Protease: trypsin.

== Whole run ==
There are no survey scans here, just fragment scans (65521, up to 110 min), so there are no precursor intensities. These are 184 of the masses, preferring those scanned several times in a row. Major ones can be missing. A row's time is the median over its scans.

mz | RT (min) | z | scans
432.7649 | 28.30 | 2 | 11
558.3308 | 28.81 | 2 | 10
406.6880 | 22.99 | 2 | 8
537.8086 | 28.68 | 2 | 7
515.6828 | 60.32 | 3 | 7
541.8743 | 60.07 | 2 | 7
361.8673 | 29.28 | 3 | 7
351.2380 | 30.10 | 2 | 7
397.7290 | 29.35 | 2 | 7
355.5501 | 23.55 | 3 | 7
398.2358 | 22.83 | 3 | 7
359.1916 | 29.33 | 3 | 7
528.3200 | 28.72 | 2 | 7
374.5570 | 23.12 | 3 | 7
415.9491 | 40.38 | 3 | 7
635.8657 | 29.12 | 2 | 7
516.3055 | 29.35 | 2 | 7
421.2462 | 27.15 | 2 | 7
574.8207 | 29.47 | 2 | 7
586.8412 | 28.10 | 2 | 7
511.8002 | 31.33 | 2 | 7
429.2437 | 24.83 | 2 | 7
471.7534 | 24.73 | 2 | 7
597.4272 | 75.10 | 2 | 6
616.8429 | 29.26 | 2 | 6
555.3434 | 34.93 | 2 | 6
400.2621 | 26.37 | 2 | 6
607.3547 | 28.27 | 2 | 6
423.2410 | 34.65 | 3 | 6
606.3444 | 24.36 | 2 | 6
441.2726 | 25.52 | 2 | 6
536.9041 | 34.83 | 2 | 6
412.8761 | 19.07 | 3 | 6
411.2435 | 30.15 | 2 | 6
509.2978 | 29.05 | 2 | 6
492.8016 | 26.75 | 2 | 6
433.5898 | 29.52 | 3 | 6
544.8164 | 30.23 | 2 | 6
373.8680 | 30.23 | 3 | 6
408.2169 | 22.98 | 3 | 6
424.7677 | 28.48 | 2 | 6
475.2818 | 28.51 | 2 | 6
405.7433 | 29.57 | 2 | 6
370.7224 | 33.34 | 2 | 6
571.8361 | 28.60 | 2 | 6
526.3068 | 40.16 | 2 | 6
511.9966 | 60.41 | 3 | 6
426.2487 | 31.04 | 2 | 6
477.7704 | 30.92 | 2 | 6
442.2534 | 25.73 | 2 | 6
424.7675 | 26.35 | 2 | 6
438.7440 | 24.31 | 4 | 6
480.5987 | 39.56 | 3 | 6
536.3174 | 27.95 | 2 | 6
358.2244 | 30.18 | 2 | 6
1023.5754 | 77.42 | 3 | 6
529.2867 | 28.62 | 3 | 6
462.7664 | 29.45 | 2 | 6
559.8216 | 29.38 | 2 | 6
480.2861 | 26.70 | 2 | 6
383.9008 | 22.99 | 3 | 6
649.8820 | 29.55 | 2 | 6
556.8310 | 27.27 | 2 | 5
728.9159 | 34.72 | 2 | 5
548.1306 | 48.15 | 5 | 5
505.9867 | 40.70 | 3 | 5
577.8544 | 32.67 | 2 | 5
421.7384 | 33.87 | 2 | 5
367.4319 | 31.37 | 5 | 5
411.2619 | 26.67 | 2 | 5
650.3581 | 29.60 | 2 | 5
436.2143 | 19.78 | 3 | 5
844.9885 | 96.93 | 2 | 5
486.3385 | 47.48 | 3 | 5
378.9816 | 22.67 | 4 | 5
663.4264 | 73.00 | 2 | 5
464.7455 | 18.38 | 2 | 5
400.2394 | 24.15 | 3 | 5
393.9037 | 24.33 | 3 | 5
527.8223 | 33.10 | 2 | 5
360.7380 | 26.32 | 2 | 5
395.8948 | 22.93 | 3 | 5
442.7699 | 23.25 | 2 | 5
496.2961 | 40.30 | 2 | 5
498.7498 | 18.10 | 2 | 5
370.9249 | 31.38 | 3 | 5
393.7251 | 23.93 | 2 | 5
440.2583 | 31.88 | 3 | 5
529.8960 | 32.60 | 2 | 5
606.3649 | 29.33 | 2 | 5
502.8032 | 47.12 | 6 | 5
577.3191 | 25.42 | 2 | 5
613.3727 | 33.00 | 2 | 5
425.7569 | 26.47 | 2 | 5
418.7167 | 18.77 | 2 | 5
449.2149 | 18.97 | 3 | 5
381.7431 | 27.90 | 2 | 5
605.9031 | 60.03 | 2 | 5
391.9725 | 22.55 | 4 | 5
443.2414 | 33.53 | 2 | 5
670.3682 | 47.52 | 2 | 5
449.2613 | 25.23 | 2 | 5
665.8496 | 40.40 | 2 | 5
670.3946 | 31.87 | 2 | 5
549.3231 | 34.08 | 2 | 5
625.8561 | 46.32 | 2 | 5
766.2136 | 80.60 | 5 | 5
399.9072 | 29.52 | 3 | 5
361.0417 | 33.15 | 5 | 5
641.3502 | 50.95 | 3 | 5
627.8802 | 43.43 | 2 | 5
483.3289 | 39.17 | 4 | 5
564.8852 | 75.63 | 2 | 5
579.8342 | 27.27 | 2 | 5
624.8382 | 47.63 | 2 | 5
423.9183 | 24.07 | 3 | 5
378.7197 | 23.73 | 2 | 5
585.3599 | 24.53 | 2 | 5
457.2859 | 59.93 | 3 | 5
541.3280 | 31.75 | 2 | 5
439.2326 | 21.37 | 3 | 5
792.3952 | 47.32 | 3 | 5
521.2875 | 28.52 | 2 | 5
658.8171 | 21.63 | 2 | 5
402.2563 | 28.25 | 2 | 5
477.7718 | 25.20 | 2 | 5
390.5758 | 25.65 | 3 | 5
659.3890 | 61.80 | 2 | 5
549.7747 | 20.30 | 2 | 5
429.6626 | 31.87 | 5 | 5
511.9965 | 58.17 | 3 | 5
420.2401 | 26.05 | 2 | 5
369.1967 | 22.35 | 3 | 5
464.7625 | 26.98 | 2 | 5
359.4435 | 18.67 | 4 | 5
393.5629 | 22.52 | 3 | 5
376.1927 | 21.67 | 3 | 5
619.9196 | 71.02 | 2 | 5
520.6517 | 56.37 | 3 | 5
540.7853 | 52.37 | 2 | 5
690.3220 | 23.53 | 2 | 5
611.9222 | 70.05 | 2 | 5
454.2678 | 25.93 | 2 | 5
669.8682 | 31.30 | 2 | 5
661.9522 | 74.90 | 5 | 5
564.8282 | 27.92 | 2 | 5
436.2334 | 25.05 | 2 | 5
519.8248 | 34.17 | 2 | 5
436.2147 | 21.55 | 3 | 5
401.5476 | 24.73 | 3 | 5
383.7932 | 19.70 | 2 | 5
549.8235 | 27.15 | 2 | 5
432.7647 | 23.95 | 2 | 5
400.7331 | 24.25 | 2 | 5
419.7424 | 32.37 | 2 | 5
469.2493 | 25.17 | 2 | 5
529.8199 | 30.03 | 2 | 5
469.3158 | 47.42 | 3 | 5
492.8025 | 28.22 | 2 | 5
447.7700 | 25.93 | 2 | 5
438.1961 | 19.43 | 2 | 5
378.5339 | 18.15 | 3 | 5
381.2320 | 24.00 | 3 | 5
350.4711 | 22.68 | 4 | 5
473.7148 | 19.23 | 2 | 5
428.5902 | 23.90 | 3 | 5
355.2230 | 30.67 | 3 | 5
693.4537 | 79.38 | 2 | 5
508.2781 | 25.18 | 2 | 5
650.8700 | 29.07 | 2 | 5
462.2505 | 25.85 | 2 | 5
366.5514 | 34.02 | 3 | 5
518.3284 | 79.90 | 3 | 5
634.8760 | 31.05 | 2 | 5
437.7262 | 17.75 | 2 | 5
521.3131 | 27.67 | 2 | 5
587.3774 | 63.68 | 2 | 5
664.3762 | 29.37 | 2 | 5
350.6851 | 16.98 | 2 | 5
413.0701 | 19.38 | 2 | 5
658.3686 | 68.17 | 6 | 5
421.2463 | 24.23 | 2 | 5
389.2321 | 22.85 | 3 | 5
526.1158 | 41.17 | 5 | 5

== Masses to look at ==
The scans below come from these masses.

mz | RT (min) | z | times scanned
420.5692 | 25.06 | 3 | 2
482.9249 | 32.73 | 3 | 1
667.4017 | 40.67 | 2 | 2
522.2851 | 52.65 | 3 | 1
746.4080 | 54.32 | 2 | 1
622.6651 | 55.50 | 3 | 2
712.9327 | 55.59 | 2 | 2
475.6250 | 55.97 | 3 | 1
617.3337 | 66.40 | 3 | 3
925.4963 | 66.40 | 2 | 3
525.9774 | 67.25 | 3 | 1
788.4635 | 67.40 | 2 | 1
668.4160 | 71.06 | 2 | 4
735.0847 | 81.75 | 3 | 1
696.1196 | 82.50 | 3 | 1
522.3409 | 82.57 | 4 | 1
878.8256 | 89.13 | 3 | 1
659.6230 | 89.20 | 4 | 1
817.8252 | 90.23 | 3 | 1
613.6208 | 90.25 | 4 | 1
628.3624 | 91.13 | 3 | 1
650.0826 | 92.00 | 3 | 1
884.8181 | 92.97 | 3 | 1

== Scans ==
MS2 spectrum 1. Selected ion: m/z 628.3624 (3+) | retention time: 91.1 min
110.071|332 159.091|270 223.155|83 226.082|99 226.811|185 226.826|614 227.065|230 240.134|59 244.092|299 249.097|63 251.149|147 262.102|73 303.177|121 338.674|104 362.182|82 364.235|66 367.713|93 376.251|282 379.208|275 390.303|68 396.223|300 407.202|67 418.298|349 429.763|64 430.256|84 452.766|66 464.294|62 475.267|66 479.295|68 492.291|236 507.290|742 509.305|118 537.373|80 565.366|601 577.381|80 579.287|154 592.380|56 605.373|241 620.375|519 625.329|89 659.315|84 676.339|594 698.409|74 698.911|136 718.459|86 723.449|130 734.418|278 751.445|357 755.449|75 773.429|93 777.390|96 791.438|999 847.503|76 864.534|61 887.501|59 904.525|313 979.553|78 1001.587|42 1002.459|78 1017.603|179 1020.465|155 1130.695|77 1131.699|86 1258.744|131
Hits:
  [+304.2071]-AMLNGILLQHLLEN	confident, 99%
Assigned peaks: y2 +EN at 262.102 | y5 +HLL at 625.329 | y8 +LLQ at 979.553 | b1 +[+304.2071]-A at 376.251 | b2 +M at 507.290 | b3 +L at 620.375 | b4 +N at 734.418 | b5 +G at 791.438 | b6 +I at 904.525 | b7 +L at 1017.603 | b8 +L at 1130.695 | b9 +Q at 1258.744 | b10++ +H at 698.409 | y2-H2O at 244.092 | b5-H2O at 773.429 | b6-NH3 at 887.501 | a2 at 479.295 | a3 at 592.380 | int(HLL) at 364.235 | int(LQH) at 379.208 | int(LLQH) at 492.291 | immonium H at 110.071 | b8 M+1 at 1131.699

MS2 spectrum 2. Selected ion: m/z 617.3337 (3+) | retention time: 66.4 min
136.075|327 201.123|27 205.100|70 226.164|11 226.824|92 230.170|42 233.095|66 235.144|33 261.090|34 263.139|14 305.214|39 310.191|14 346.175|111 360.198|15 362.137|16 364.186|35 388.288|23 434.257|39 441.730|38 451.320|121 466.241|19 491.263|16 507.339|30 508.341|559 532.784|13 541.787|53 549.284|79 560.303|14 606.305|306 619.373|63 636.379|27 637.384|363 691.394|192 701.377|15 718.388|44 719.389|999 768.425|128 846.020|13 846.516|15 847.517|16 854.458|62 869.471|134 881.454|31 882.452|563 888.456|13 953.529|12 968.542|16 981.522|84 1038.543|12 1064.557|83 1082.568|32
Hits:
  [+304.2071]-EDGIYVTMEGK[+304.2071]	confident, 99%
Assigned peaks: y1 +K[+304.2071] at 451.320 | y1++ at 226.164 | y2 +G at 508.341 | y3 +E at 637.384 | y4 +M at 768.425 | y5 +T at 869.471 | y6 +V at 968.542 | b1 +[+304.2071]-E at 434.257 | b2 +D at 549.284 | b3 +G at 606.305 | b4 +I at 719.389 | b5 +Y at 882.452 | b6 +V at 981.522 | b7 +T at 1082.568 | y3-H2O at 619.373 | y3-H2O++ at 310.191 | b4-H2O at 701.377 | b7-H2O at 1064.557 | a4 at 691.394 | a5 at 854.458 | a6 at 953.529 | int(VT) at 201.123 | int(TM-CO) at 205.100 | int(TM) at 233.095 | int(YV-CO) at 235.144 | int(ME) at 261.090 | int(YV) at 263.139 | int(YVT-H2O) at 346.175 | int(TME) at 362.137 | int(YVT) at 364.186 | immonium Y at 136.075 | whole tag at 305.214

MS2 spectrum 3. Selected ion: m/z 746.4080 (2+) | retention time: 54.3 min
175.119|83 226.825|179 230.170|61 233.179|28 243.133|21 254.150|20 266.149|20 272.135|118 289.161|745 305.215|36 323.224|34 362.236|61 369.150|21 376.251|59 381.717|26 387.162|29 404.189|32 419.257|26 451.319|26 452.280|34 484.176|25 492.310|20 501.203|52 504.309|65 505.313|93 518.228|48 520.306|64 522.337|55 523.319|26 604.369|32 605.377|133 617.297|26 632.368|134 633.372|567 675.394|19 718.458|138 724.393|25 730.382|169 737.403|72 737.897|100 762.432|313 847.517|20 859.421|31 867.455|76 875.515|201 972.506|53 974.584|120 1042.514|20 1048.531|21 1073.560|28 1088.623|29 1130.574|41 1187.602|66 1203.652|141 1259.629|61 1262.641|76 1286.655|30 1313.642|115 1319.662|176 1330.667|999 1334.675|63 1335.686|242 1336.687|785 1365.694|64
Hits:
  [+304.2071]-GGTLELVNDNR	confident, 99%
Assigned peaks: y1 +R at 175.119 | y2 +N at 289.161 | y3 +D at 404.189 | y4 +N at 518.228 | y5 +V at 617.297 | y6 +L at 730.382 | y7 +E at 859.421 | y8 +L at 972.506 | y9 +T at 1073.560 | y10 +G at 1130.574 | b1 +[+304.2071]-G at 362.236 | b2 +G at 419.257 | b3 +T at 520.306 | b5 +LE at 762.432 | b6 +L at 875.515 | b7 +V at 974.584 | b8 +N at 1088.623 | b9 +D at 1203.652 | y2-NH3 at 272.135 | y3-NH3 at 387.162 | y4-NH3 at 501.203 | a3 at 492.310 | a6 at 847.517 | p-H2O++ at 737.403 | p-NH3++ at 737.897 | whole tag at 305.215

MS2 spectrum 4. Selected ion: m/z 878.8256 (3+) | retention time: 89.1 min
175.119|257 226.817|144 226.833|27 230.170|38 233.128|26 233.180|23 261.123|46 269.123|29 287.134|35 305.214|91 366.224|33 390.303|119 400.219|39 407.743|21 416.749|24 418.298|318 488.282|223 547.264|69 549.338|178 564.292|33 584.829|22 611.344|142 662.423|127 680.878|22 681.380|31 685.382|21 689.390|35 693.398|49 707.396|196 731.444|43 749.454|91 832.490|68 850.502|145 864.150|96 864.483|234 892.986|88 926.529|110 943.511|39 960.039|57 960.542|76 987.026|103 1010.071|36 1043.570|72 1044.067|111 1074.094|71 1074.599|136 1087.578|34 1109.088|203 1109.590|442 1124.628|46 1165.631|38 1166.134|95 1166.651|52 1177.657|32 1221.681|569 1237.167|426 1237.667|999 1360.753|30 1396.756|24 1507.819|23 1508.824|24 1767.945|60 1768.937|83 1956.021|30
Hits:
  [+304.2071]-IMISTPYFRPPTPIVEALER	confident, 99%
Assigned peaks: y1 +R at 175.119 | y4 +ALE at 488.282 | y8 at 926.529 | y10 +PT at 1124.628 | y11 +P at 1221.681 | y11++ at 611.344 | y12++ +R at 689.390 | y15++ +PYF at 892.986 | y16++ +T at 943.511 | y17++ +S at 987.026 | y18++ +I at 1043.570 | y19++ +M at 1109.088 | b1 +[+304.2071]-I at 418.298 | b2 +M at 549.338 | b3 +I at 662.423 | b4 +S at 749.454 | b5 +T at 850.502 | b9++ at 707.396 | b14++ at 960.039 | b16++ +VE at 1074.094 | y2-NH3 at 287.134 | y3-NH3 at 400.219 | y12-NH3 at 1360.753 | y12-NH3++ at 680.878 | y13-NH3 at 1507.819 | y15-NH3 at 1767.945 | y17-NH3 at 1956.021 | b4-H2O at 731.444 | b5-H2O at 832.490 | b9-NH3 at 1396.756 | a1 at 390.303 | int(PY-CO) at 233.128 | int(PY) at 261.123 | int(PYFR) at 564.292 | whole tag at 305.214 | y12-NH3++ M+1 at 681.380 | b14++ M+1 at 960.542 | y18++ M+1 at 1044.067 | b16++ M+1 at 1074.599 | y19++ M+1 at 1109.590 | y13-NH3 M+1 at 1508.824 | y15-NH3 M+1 at 1768.937

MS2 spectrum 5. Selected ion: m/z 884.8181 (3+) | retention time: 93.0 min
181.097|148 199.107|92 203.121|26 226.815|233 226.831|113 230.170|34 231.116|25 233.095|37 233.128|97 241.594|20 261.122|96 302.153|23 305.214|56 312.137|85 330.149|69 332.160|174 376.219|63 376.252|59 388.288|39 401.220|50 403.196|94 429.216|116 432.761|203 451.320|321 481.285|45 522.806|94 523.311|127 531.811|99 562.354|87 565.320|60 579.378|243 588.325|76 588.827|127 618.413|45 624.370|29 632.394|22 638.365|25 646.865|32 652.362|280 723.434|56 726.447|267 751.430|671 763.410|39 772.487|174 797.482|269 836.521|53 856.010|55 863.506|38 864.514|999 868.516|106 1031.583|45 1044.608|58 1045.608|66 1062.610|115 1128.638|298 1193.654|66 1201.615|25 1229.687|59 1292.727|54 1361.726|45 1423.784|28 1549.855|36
Hits:
  [+304.2071]-AFEVLPTMVMTPYAAFQK[+304.2071]	confident, 99%
Assigned peaks: y1 +K[+304.2071] at 451.320 | y2 +Q at 579.378 | y3 +F at 726.447 | y4 +A at 797.482 | y5 +A at 868.516 | y6 +Y at 1031.583 | y7 +P at 1128.638 | y8 +T at 1229.687 | b1 +[+304.2071]-A at 376.252 | b3 +FE at 652.362 | b4 +V at 751.430 | b5 +L at 864.514 | b7 +PT at 1062.610 | b8 +M at 1193.654 | b9 +V at 1292.727 | y2-NH3 at 562.354 | b7-H2O at 1044.608 | a3 at 624.370 | a4 at 723.434 | a5 at 836.521 | int(PT-H2O) at 181.097 | int(PT) at 199.107 | int(MV-CO) at 203.121 | int(MV) at 231.116 | int(TM) at 233.095 | int(PY-CO) at 233.128 | int(PY) at 261.122 | int(PTM-H2O) at 312.137 | int(PTM) at 330.149 | int(PYA) at 332.160 | int(PYAA) at 403.196 | int(PTMV) at 429.216 | whole tag at 305.214 | b7-H2O M+1 at 1045.608

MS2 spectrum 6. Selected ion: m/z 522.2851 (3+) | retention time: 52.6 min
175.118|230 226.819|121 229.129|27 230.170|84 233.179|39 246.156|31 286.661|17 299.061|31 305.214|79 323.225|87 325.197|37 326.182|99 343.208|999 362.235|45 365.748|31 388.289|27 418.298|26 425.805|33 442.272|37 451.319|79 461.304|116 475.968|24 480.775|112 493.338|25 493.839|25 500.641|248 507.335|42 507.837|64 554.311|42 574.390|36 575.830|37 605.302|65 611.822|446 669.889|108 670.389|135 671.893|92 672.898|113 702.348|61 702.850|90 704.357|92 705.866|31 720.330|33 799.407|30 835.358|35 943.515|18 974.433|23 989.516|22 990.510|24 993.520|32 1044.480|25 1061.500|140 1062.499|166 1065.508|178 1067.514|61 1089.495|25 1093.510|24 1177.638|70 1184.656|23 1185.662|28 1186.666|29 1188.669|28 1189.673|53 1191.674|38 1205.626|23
Hits:
  [+304.2071]-GVIRDDFDPAR	confident, 99%
Assigned peaks: y1 +R at 175.118 | y2 +A at 246.156 | y3 +P at 343.208 | y5 +FD at 605.302 | y6 +D at 720.330 | y7 +D at 835.358 | b1 +[+304.2071]-G at 362.235 | b2 +V at 461.304 | b3 +I at 574.390 | b4++ +R at 365.748 | b6++ +DD at 480.775 | b7++ +F at 554.311 | b8++ +D at 611.822 | y2-NH3 at 229.129 | y3-H2O at 325.197 | y3-NH3 at 326.182 | y8-NH3 at 974.433 | b6-NH3 at 943.515 | whole tag at 305.214

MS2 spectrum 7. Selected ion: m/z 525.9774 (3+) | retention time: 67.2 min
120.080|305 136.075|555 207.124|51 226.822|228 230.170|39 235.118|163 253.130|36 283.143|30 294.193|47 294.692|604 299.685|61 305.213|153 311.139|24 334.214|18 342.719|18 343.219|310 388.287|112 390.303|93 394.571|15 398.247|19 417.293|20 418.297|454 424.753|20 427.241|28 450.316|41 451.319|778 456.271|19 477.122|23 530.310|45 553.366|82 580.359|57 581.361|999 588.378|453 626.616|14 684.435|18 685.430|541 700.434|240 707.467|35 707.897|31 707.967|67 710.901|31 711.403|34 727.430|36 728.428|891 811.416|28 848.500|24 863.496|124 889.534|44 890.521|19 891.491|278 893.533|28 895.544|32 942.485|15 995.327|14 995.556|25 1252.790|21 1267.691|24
Hits:
  [+304.2071]-LYFYPHK[+304.2071]	confident, 99%
Assigned peaks: y1 +K[+304.2071] at 451.319 | y2 +H at 588.378 | y2++ at 294.692 | y3 +P at 685.430 | y3++ at 343.219 | y4 +Y at 848.500 | y4++ at 424.753 | y5 +F at 995.556 | b1 +[+304.2071]-L at 418.297 | b2 +Y at 581.361 | b3 +F at 728.428 | b4 +Y at 891.491 | a1 at 390.303 | a2 at 553.366 | a3 at 700.434 | a4 at 863.496 | int(PH-CO) at 207.124 | int(PH) at 235.118 | int(YF-CO) at 283.143 | int(YF) at 311.139 | immonium F at 120.080 | immonium Y at 136.075 | whole tag at 305.213

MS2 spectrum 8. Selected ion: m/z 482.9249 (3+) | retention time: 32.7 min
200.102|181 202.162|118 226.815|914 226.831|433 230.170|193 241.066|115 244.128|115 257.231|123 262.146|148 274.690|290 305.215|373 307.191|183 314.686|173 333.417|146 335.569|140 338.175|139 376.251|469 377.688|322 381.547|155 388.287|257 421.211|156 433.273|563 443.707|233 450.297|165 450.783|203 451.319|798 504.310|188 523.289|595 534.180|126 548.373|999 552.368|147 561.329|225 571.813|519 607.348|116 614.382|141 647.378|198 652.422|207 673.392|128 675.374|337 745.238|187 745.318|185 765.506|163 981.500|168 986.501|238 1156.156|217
Hits:
  [+304.2071]-AM[+15.9949]M[+15.9949]NDPK[+304.2071]	fairly confident, 95%
Assigned peaks: y1 +K[+304.2071] at 451.319 | y2 +P at 548.373 | y2++ at 274.690 | b1 +[+304.2071]-A at 376.251 | b2 +M[+15.9949] at 523.289 | whole tag at 305.215

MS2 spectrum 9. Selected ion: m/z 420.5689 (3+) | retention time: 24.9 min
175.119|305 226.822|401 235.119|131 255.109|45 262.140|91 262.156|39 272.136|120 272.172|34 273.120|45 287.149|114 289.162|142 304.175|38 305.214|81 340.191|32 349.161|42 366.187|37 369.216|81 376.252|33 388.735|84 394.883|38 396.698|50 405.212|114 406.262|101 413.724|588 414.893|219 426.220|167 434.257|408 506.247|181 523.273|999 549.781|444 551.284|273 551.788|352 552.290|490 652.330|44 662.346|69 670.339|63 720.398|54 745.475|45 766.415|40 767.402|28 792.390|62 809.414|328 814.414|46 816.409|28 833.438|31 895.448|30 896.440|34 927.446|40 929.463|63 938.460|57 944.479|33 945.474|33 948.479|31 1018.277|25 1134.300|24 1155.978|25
Hits:
  [+304.2071]-EFRPHNR	confident, 99%
Assigned peaks: y1 +R at 175.119 | y2 +N at 289.162 | y3 +H at 426.220 | y4 +P at 523.273 | y4++ at 262.140 | y5++ +R at 340.191 | y6++ +F at 413.724 | b1 +[+304.2071]-E at 434.257 | b3++ +FR at 369.216 | y2-NH3 at 272.136 | y4-NH3 at 506.247 | y5-NH3 at 662.346 | y6-NH3 at 809.414 | y6-NH3++ at 405.212 | b3-NH3 at 720.398 | a1 at 406.262 | p-NH3+++ at 414.893 | int(PH) at 235.119 | int(FR) at 304.175 | int(PHN) at 349.161 | whole tag at 305.214

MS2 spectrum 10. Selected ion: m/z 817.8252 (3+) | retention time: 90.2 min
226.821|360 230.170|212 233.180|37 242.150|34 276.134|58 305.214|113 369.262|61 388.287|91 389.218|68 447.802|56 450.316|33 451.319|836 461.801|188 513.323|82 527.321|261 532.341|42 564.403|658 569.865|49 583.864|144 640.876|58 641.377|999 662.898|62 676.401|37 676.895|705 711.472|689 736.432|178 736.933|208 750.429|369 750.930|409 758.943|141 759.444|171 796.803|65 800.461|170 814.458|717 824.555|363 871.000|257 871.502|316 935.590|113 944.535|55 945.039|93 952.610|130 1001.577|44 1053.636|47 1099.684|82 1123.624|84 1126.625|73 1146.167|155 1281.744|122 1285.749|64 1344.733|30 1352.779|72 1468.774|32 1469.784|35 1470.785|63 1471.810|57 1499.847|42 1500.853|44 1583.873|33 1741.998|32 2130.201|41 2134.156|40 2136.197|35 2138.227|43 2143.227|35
Hits:
  [+304.2071]-K[+304.2071]GQMLDAFQLFLK[+304.2071]	confident, 99%
Assigned peaks: y1 +K[+304.2071] at 451.319 | y2 +L at 564.403 | y3 +F at 711.472 | y4 +L at 824.555 | y5 +Q at 952.610 | y6 +F at 1099.684 | y8 +DA at 1285.749 | b1++ +[+304.2071]-K[+304.2071] at 369.262 | b3++ +GQ at 461.801 | b4 +M at 1053.636 | b4++ at 527.321 | b5++ +L at 583.864 | b6 +D at 1281.744 | b6++ at 641.377 | b7 +A at 1352.779 | b7++ at 676.895 | b8 +F at 1499.847 | b8++ at 750.429 | b9++ +Q at 814.458 | b10++ +L at 871.000 | b11++ +F at 944.535 | y5-NH3 at 935.590 | int(QL) at 242.150 | int(FQ) at 276.134 | int(FQL) at 389.218 | whole tag at 305.214 | b8++ M+1 at 750.930 | b10++ M+1 at 871.502 | b11++ M+1 at 945.039 | b8 M+1 at 1500.853

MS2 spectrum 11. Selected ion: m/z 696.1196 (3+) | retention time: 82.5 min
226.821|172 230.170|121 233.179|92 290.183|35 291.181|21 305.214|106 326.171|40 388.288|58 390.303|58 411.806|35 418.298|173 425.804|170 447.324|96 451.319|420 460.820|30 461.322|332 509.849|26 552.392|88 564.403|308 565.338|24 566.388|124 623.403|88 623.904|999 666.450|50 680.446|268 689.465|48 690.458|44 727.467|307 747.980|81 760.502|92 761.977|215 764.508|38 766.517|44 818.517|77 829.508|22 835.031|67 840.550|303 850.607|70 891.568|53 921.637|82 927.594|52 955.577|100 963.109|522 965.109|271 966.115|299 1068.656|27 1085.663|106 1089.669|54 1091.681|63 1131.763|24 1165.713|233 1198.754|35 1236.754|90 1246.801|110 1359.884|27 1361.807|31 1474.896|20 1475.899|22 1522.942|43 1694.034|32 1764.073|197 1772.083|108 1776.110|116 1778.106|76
Hits:
  [+304.2071]-LK[+304.2071]APLDIYLK[+304.2071]	confident, 99%
Assigned peaks: y1 +K[+304.2071] at 451.319 | y2 +L at 564.403 | y3 +Y at 727.467 | y4 +I at 840.550 | y5 +D at 955.577 | y6 +L at 1068.656 | y7 +P at 1165.713 | y8 +A at 1236.754 | y9++ +K[+304.2071] at 835.031 | b1 +[+304.2071]-L at 418.298 | b2 +K[+304.2071] at 850.607 | b2++ at 425.804 | b3 +A at 921.637 | b3++ at 461.322 | b4++ +P at 509.849 | b5 +L at 1131.763 | b5++ at 566.388 | b6 +D at 1246.801 | b6++ at 623.904 | b7 +I at 1359.884 | b7++ at 680.446 | b8 +Y at 1522.942 | b8++ at 761.977 | b9++ +L at 818.517 | a1 at 390.303 | int(PLD) at 326.171 | whole tag at 305.214

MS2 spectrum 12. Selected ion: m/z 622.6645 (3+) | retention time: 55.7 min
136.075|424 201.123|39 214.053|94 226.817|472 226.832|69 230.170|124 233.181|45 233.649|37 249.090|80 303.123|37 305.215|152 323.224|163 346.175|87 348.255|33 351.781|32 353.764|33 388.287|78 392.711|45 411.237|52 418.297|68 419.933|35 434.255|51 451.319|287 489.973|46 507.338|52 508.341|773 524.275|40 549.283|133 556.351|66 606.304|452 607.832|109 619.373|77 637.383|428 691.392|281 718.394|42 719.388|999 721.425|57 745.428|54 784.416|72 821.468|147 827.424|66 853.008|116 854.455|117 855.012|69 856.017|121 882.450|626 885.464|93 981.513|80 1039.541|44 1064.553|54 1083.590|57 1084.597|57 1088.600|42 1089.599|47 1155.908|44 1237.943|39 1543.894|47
Relative to scan 2, the neutral mass is about 15.99 Da heavier. The peaks in common include that scan's b2, b3, b4, b5, b6, y1, y2 and y3. Moved by the same mass: that scan's y4 to 784.416, y5 to 885.464.
Hits:
  [+304.2071]-EDGIYVTM[+15.9949]EGK[+304.2071]	confident, 99%
Assigned peaks: y1 +K[+304.2071] at 451.319 | y2 +G at 508.341 | y3 +E at 637.383 | y4 +M[+15.9949] at 784.416 | y4++ at 392.711 | y5 +T at 885.464 | b1 +[+304.2071]-E at 434.255 | b2 +D at 549.283 | b3 +G at 606.304 | b4 +I at 719.388 | b5 +Y at 882.450 | b6 +V at 981.513 | y3-H2O at 619.373 | y5-CH4SO at 821.468 | y7-CH4SO at 1083.590 | b7-H2O at 1064.553 | a4 at 691.392 | a5 at 854.455 | int(VT) at 201.123 | int(TM[+15.9949]) at 249.090 | immonium Y at 136.075 | whole tag at 305.215 | y7-CH4SO M+1 at 1084.597

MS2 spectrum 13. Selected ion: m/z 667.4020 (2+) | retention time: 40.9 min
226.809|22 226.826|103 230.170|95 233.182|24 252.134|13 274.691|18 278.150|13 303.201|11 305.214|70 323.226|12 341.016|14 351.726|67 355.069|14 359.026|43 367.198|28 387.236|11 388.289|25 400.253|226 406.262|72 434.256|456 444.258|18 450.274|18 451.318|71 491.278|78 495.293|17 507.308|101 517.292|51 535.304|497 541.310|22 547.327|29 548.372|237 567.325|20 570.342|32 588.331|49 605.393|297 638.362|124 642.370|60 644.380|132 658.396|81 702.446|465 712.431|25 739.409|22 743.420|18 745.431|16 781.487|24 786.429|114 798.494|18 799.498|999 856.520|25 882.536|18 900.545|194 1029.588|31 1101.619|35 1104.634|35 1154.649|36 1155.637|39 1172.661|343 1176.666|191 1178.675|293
Hits:
  [+304.2071]-ETPPGPK[+304.2071]	confident, 99%
Assigned peaks: y1 +K[+304.2071] at 451.318 | y2 +P at 548.372 | y3 +G at 605.393 | y4 +P at 702.446 | y4++ at 351.726 | y5 +P at 799.498 | y5++ at 400.253 | y6 +T at 900.545 | b1 +[+304.2071]-E at 434.256 | b2 +T at 535.304 | b5 +PPG at 786.429 | y6-H2O at 882.536 | b2-H2O at 517.292 | a1 at 406.262 | a2 at 507.308 | p-H2O++ at 658.396 | int(PPG) at 252.134 | whole tag at 305.214

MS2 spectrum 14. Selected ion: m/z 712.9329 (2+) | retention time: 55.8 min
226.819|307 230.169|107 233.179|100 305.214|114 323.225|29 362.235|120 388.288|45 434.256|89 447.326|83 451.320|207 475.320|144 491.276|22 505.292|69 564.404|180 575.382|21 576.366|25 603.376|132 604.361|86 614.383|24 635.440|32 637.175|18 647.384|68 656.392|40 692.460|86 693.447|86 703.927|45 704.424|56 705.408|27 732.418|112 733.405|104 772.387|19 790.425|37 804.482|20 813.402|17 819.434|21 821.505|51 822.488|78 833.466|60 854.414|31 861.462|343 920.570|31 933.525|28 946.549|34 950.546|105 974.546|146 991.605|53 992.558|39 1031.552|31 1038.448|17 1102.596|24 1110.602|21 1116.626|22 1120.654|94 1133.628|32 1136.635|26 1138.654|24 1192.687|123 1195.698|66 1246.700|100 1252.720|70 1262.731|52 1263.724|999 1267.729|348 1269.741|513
Hits:
  [+304.2071]-EAVEGAK[+304.2071]L	confident, 99%
Assigned peaks: y2 +K[+304.2071]L at 564.404 | y3 +A at 635.440 | y4 +G at 692.460 | y5 +E at 821.505 | y6 +V at 920.570 | y7 +A at 991.605 | b1 +[+304.2071]-E at 434.256 | b2 +A at 505.292 | b3 +V at 604.361 | b4 +E at 733.405 | b5 +G at 790.425 | b6 +A at 861.462 | b7++ +K[+304.2071] at 647.384 | y5-NH3 at 804.482 | a3 at 576.366 | a4 at 705.408 | a6 at 833.466 | p-H2O++ at 703.927 | p-NH3++ at 704.424 | whole tag at 305.214

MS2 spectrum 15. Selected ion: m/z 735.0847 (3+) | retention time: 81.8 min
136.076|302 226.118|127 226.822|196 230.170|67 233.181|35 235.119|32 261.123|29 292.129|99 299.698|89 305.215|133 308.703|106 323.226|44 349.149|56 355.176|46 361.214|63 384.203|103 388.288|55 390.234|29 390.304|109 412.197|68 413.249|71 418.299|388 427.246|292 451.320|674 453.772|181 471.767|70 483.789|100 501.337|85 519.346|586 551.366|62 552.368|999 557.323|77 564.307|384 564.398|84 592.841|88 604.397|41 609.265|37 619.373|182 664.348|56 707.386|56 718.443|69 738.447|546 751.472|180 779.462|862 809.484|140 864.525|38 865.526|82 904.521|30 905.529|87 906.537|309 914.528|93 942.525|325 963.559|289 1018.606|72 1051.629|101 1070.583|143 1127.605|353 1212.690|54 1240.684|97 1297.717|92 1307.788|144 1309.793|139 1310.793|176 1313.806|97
Hits:
  [+304.2071]-LTPYYQGIGPAWTK[+304.2071]	confident, 99%
Assigned peaks: y1 +K[+304.2071] at 451.320 | y2 +T at 552.368 | y3 +W at 738.447 | y4 +A at 809.484 | y5 +P at 906.537 | y5++ at 453.772 | y6 +G at 963.559 | b1 +[+304.2071]-L at 418.299 | b2 +T at 519.346 | b4 +PY at 779.462 | b5 +Y at 942.525 | b6 +Q at 1070.583 | b7 +G at 1127.605 | b8 +I at 1240.684 | b9 +G at 1297.717 | y3-NH3++ at 361.214 | b2-H2O at 501.337 | a1 at 390.304 | a4 at 751.472 | a5 at 914.528 | a8 at 1212.690 | int(GPA) at 226.118 | int(PY) at 261.123 | int(YQ) at 292.129 | int(YQG) at 349.149 | int(PAW) at 355.176 | int(GPAW) at 412.197 | int(PYYQG) at 609.265 | immonium Y at 136.076 | whole tag at 305.215
Likely interfering peptide: [+304.2071]-ISVNWLK[+304.2071] [z=2] - b3 at 604.397 | b4 at 718.443 | y4 at 864.525 | b5 at 904.521

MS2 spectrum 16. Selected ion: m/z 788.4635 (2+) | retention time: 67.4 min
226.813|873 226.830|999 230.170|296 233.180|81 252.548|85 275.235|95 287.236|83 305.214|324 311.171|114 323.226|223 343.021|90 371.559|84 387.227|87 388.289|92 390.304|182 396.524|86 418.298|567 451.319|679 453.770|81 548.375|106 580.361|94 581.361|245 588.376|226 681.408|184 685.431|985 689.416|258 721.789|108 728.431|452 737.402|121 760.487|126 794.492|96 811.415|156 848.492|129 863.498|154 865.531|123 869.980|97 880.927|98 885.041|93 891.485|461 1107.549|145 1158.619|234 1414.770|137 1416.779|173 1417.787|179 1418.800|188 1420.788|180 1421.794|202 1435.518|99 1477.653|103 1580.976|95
Same neutral mass as scan 7, at another charge and at about the same time. Shared peaks include that scan's b1, b2, b3, b4, y1, y2, y3 and y4.
Hits:
  [+304.2071]-LYFYPHK[+304.2071]	confident, 99%
Assigned peaks: y1 +K[+304.2071] at 451.319 | y2 +H at 588.376 | y3 +P at 685.431 | y4 +Y at 848.492 | y6 +YF at 1158.619 | b1 +[+304.2071]-L at 418.298 | b2 +Y at 581.361 | b3 +F at 728.431 | b4 +Y at 891.485 | a1 at 390.304 | a4 at 863.498 | whole tag at 305.214

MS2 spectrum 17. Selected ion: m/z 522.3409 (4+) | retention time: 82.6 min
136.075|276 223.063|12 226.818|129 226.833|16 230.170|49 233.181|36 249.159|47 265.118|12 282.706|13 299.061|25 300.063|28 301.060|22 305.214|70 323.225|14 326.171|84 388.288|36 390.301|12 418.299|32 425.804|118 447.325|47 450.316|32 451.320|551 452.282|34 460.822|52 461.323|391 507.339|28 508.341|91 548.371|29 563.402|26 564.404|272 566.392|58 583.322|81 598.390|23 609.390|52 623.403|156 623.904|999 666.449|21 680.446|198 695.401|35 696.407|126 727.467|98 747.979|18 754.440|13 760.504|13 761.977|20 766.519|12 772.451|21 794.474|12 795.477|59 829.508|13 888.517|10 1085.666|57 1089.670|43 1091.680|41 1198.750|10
Same neutral mass as scan 11, at another charge and at about the same time. Shared peaks include that scan's b3++, b5++, b6++, b7++, b8++, y1, y2 and y3.
Hits:
  [+304.2071]-LK[+304.2071]APLDIYLK[+304.2071]	confident, 99%
Assigned peaks: y1 +K[+304.2071] at 451.320 | y2 +L at 564.404 | y2++ at 282.706 | y3 +Y at 727.467 | b1 +[+304.2071]-L at 418.299 | b2++ +K[+304.2071] at 425.804 | b3++ +A at 461.323 | b5++ +PL at 566.392 | b6++ +D at 623.904 | b7++ +I at 680.446 | b8++ +Y at 761.977 | a1 at 390.301 | int(PLD) at 326.171 | immonium Y at 136.075 | whole tag at 305.214

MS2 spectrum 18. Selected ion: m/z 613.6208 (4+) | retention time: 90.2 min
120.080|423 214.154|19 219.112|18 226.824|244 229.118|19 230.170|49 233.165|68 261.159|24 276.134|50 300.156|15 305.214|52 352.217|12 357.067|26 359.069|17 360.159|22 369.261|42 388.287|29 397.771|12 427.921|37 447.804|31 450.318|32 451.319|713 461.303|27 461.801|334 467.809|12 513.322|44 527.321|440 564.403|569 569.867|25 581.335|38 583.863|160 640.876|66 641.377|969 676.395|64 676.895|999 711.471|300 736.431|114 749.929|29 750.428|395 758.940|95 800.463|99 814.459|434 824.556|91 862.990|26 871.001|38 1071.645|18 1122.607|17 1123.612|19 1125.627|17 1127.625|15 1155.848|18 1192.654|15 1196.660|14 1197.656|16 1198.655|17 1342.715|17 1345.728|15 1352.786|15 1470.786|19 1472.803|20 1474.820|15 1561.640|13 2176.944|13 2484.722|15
Same neutral mass as scan 10, at another charge and at about the same time. Shared peaks include scan 10's b7++, b8++, b9++, b10++, y1, y2, y3 and y4.
Hits:
  [+304.2071]-K[+304.2071]GQMLDAFQLFLK[+304.2071]	confident, 99%
Assigned peaks: y1 +K[+304.2071] at 451.319 | y2 +L at 564.403 | y3 +F at 711.471 | y4 +L at 824.556 | b1++ +[+304.2071]-K[+304.2071] at 369.261 | b2++ +G at 397.771 | b3++ +Q at 461.801 | b4++ +M at 527.321 | b5++ +L at 583.863 | b6++ +D at 641.377 | b7 +A at 1352.786 | b7++ at 676.895 | b8++ +F at 750.428 | b9++ +Q at 814.459 | b10++ +L at 871.001 | int(AF) at 219.112 | int(LD) at 229.118 | int(LF-CO) at 233.165 | int(LF) at 261.159 | int(FQ) at 276.134 | int(LDA) at 300.156 | int(MLD) at 360.159 | immonium F at 120.080 | whole tag at 305.214

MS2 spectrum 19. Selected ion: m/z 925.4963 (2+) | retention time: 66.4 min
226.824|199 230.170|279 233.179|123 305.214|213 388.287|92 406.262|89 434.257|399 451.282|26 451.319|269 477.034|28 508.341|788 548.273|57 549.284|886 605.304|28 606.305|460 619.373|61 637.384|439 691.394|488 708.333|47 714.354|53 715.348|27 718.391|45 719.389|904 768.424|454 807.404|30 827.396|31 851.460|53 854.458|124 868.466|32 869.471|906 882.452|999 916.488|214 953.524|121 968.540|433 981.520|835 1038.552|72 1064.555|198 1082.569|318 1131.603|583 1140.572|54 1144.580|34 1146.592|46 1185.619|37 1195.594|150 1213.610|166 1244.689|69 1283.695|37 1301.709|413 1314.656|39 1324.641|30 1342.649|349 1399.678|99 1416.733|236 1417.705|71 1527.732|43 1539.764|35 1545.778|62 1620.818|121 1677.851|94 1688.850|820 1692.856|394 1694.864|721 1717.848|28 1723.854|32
The same neutral mass as scan 2, at another charge and at about the same time. Shared peaks include that scan's b6, b7, y1, y2, y3, y4, y5 and y6.
Hits:
  [+304.2071]-EDGIYVTMEGK[+304.2071]	confident, 99%
Assigned peaks: y1 +K[+304.2071] at 451.319 | y2 +G at 508.341 | y3 +E at 637.384 | y4 +M at 768.424 | y5 +T at 869.471 | y6 +V at 968.540 | y7 +Y at 1131.603 | y8 +I at 1244.689 | y9 +G at 1301.709 | y10 +D at 1416.733 | b1 +[+304.2071]-E at 434.257 | b2 +D at 549.284 | b3 +G at 606.305 | b4 +I at 719.389 | b5 +Y at 882.452 | b6 +V at 981.520 | b7 +T at 1082.569 | b8 +M at 1213.610 | b9 +E at 1342.649 | b10 +G at 1399.678 | y3-H2O at 619.373 | y5-H2O at 851.460 | y9-H2O at 1283.695 | b7-H2O at 1064.555 | b8-H2O at 1195.594 | b9-H2O at 1324.641 | a1 at 406.262 | a4 at 691.394 | a5 at 854.458 | a6 at 953.524 | a8 at 1185.619 | a9 at 1314.656 | p-H2O++ at 916.488 | whole tag at 305.214

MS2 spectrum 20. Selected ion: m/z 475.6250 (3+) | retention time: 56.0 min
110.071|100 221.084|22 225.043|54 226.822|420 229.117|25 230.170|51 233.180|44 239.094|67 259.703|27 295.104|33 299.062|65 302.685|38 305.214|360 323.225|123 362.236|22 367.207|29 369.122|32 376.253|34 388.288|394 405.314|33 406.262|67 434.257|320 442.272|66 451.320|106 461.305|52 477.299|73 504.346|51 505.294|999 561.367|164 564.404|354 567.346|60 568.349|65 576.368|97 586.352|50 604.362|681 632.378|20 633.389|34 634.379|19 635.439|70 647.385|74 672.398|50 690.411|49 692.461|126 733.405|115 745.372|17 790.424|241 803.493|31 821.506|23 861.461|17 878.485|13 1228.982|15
The same neutral mass as scan 14, in a different charge state and at about the same time. Recurring here: that scan's b4, b5, b6, b7++, y2, y3, y4 and y5.
Hits:
  [+304.2071]-EAVEGAK[+304.2071]L	confident, 99%
Assigned peaks: y2 +K[+304.2071]L at 564.404 | y3 +A at 635.439 | y4 +G at 692.461 | y5 +E at 821.506 | b1 +[+304.2071]-E at 434.257 | b2 +A at 505.294 | b3 +V at 604.362 | b4 +E at 733.405 | b5 +G at 790.424 | b6 +A at 861.461 | b7++ +K[+304.2071] at 647.385 | y5-H2O at 803.493 | b3-H2O at 586.352 | a1 at 406.262 | a2 at 477.299 | a3 at 576.368 | int(VE) at 229.117 | int(AK[+304.2071]) at 504.346 | int(GAK[+304.2071]) at 561.367 | int(EGAK[+304.2071]) at 690.411 | whole tag at 305.214

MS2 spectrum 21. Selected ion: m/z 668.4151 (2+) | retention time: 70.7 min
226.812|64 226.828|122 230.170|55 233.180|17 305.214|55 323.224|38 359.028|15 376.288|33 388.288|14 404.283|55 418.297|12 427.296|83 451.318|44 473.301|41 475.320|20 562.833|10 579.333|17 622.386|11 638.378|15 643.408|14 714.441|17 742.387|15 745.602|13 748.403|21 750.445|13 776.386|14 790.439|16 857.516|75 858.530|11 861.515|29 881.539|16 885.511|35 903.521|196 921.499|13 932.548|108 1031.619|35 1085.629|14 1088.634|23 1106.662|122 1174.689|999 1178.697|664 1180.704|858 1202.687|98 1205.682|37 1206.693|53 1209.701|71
Hits: not identified

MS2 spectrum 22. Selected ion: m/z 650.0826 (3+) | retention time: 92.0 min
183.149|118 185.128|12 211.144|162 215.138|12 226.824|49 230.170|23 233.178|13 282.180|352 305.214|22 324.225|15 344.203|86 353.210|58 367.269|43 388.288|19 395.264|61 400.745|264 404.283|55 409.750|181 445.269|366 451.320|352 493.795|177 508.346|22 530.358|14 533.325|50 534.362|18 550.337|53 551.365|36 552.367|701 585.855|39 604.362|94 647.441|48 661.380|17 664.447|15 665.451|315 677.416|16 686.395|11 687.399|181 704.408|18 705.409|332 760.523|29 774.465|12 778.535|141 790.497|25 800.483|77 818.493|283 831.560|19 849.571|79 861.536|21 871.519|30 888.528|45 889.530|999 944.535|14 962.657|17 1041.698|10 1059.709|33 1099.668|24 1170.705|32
Hits:
  [+304.2071]-VEATLAPLALLTK[+304.2071]	confident, 99%
Assigned peaks: y1 +K[+304.2071] at 451.320 | y2 +T at 552.367 | y3 +L at 665.451 | y4 +L at 778.535 | y5 +A at 849.571 | y6 +L at 962.657 | y7 +P at 1059.709 | y7++ at 530.358 | b1 +[+304.2071]-V at 404.283 | b2 +E at 533.325 | b3 +A at 604.362 | b4 +T at 705.409 | b5 +L at 818.493 | b6 +A at 889.530 | b8 +PL at 1099.668 | b9 +A at 1170.705 | y2-H2O at 534.362 | y3-H2O at 647.441 | y3-H2O++ at 324.225 | y4-H2O at 760.523 | y5-H2O at 831.560 | y7-H2O at 1041.698 | b4-H2O at 687.399 | b5-H2O at 800.483 | b6-H2O at 871.519 | a4 at 677.416 | a5 at 790.497 | a6 at 861.536 | int(PL-CO) at 183.149 | int(LA) at 185.128 | int(PL) at 211.144 | int(TL) at 215.138 | int(LAP) at 282.180 | int(LAPL) at 395.264 | int(PLALL) at 508.346 | whole tag at 305.214

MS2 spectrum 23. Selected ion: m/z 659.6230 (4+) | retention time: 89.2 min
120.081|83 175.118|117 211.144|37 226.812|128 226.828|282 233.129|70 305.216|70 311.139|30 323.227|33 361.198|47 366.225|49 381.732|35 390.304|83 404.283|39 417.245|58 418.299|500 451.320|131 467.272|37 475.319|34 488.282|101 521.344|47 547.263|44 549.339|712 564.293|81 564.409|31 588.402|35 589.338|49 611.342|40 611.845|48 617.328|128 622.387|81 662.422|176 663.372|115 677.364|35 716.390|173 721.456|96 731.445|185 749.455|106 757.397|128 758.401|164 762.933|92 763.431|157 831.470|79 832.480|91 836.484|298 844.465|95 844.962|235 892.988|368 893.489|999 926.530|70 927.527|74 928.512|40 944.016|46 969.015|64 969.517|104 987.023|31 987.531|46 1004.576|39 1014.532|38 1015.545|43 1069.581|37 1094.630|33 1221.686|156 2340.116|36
Hits:
  [+304.2071]-IMISTPYFRPPTPIVEALER picked at isotope +1	confident, 99%
Assigned peaks: y1 +R at 175.118 | y3 +LE at 417.245 | y4 +A at 488.282 | y5 +E at 617.328 | y6 +V at 716.390 | y8 +PI at 926.530 | y11 +PPT at 1221.686 | y11++ at 611.342 | y13++ +FR at 762.933 | y14++ +Y at 844.465 | y15++ +P at 892.988 | y17++ +ST at 987.023 | b1 +[+304.2071]-I at 418.299 | b2 +M at 549.339 | b3 +I at 662.422 | b4 +S at 749.455 | b4-H2O at 731.445 | a1 at 390.304 | a2 at 521.344 | a4 at 721.456 | int(PI) at 211.144 | int(YF) at 311.139 | int(PYFR) at 564.293 | int(PYFRPP) at 758.401 | immonium F at 120.081 | whole tag at 305.216 | y11++ M+1 at 611.845 | y13++ M+1 at 763.431 | y14++ M+1 at 844.962 | y15++ M+1 at 893.489 | y8 M+1 at 927.527 | y17++ M+1 at 987.531

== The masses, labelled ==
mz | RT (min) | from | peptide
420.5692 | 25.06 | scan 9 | [+304.2071]-EFRPHNR
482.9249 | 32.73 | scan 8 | [+304.2071]-AM[+15.9949]M[+15.9949]NDPK[+304.2071]
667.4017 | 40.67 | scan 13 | [+304.2071]-ETPPGPK[+304.2071]
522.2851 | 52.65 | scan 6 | [+304.2071]-GVIRDDFDPAR
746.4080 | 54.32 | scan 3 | [+304.2071]-GGTLELVNDNR
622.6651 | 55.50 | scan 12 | [+304.2071]-EDGIYVTM[+15.9949]EGK[+304.2071]
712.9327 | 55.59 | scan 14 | [+304.2071]-EAVEGAK[+304.2071]L
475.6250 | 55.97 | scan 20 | [+304.2071]-EAVEGAK[+304.2071]L
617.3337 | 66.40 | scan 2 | [+304.2071]-EDGIYVTMEGK[+304.2071]
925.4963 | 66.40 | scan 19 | [+304.2071]-EDGIYVTMEGK[+304.2071]
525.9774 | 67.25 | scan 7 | [+304.2071]-LYFYPHK[+304.2071]
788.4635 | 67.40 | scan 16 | [+304.2071]-LYFYPHK[+304.2071]
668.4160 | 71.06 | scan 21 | not assigned
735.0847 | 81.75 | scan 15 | [+304.2071]-LTPYYQGIGPAWTK[+304.2071]
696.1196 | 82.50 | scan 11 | [+304.2071]-LK[+304.2071]APLDIYLK[+304.2071]
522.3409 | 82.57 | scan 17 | [+304.2071]-LK[+304.2071]APLDIYLK[+304.2071]
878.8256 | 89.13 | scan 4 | [+304.2071]-IMISTPYFRPPTPIVEALER
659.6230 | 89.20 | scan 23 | [+304.2071]-IMISTPYFRPPTPIVEALER picked at isotope +1
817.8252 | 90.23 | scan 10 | [+304.2071]-K[+304.2071]GQMLDAFQLFLK[+304.2071]
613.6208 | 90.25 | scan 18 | [+304.2071]-K[+304.2071]GQMLDAFQLFLK[+304.2071]
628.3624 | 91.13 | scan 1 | [+304.2071]-AMLNGILLQHLLEN
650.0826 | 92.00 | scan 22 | [+304.2071]-VEATLAPLALLTK[+304.2071]
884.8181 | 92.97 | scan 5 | [+304.2071]-AFEVLPTMVMTPYAAFQK[+304.2071]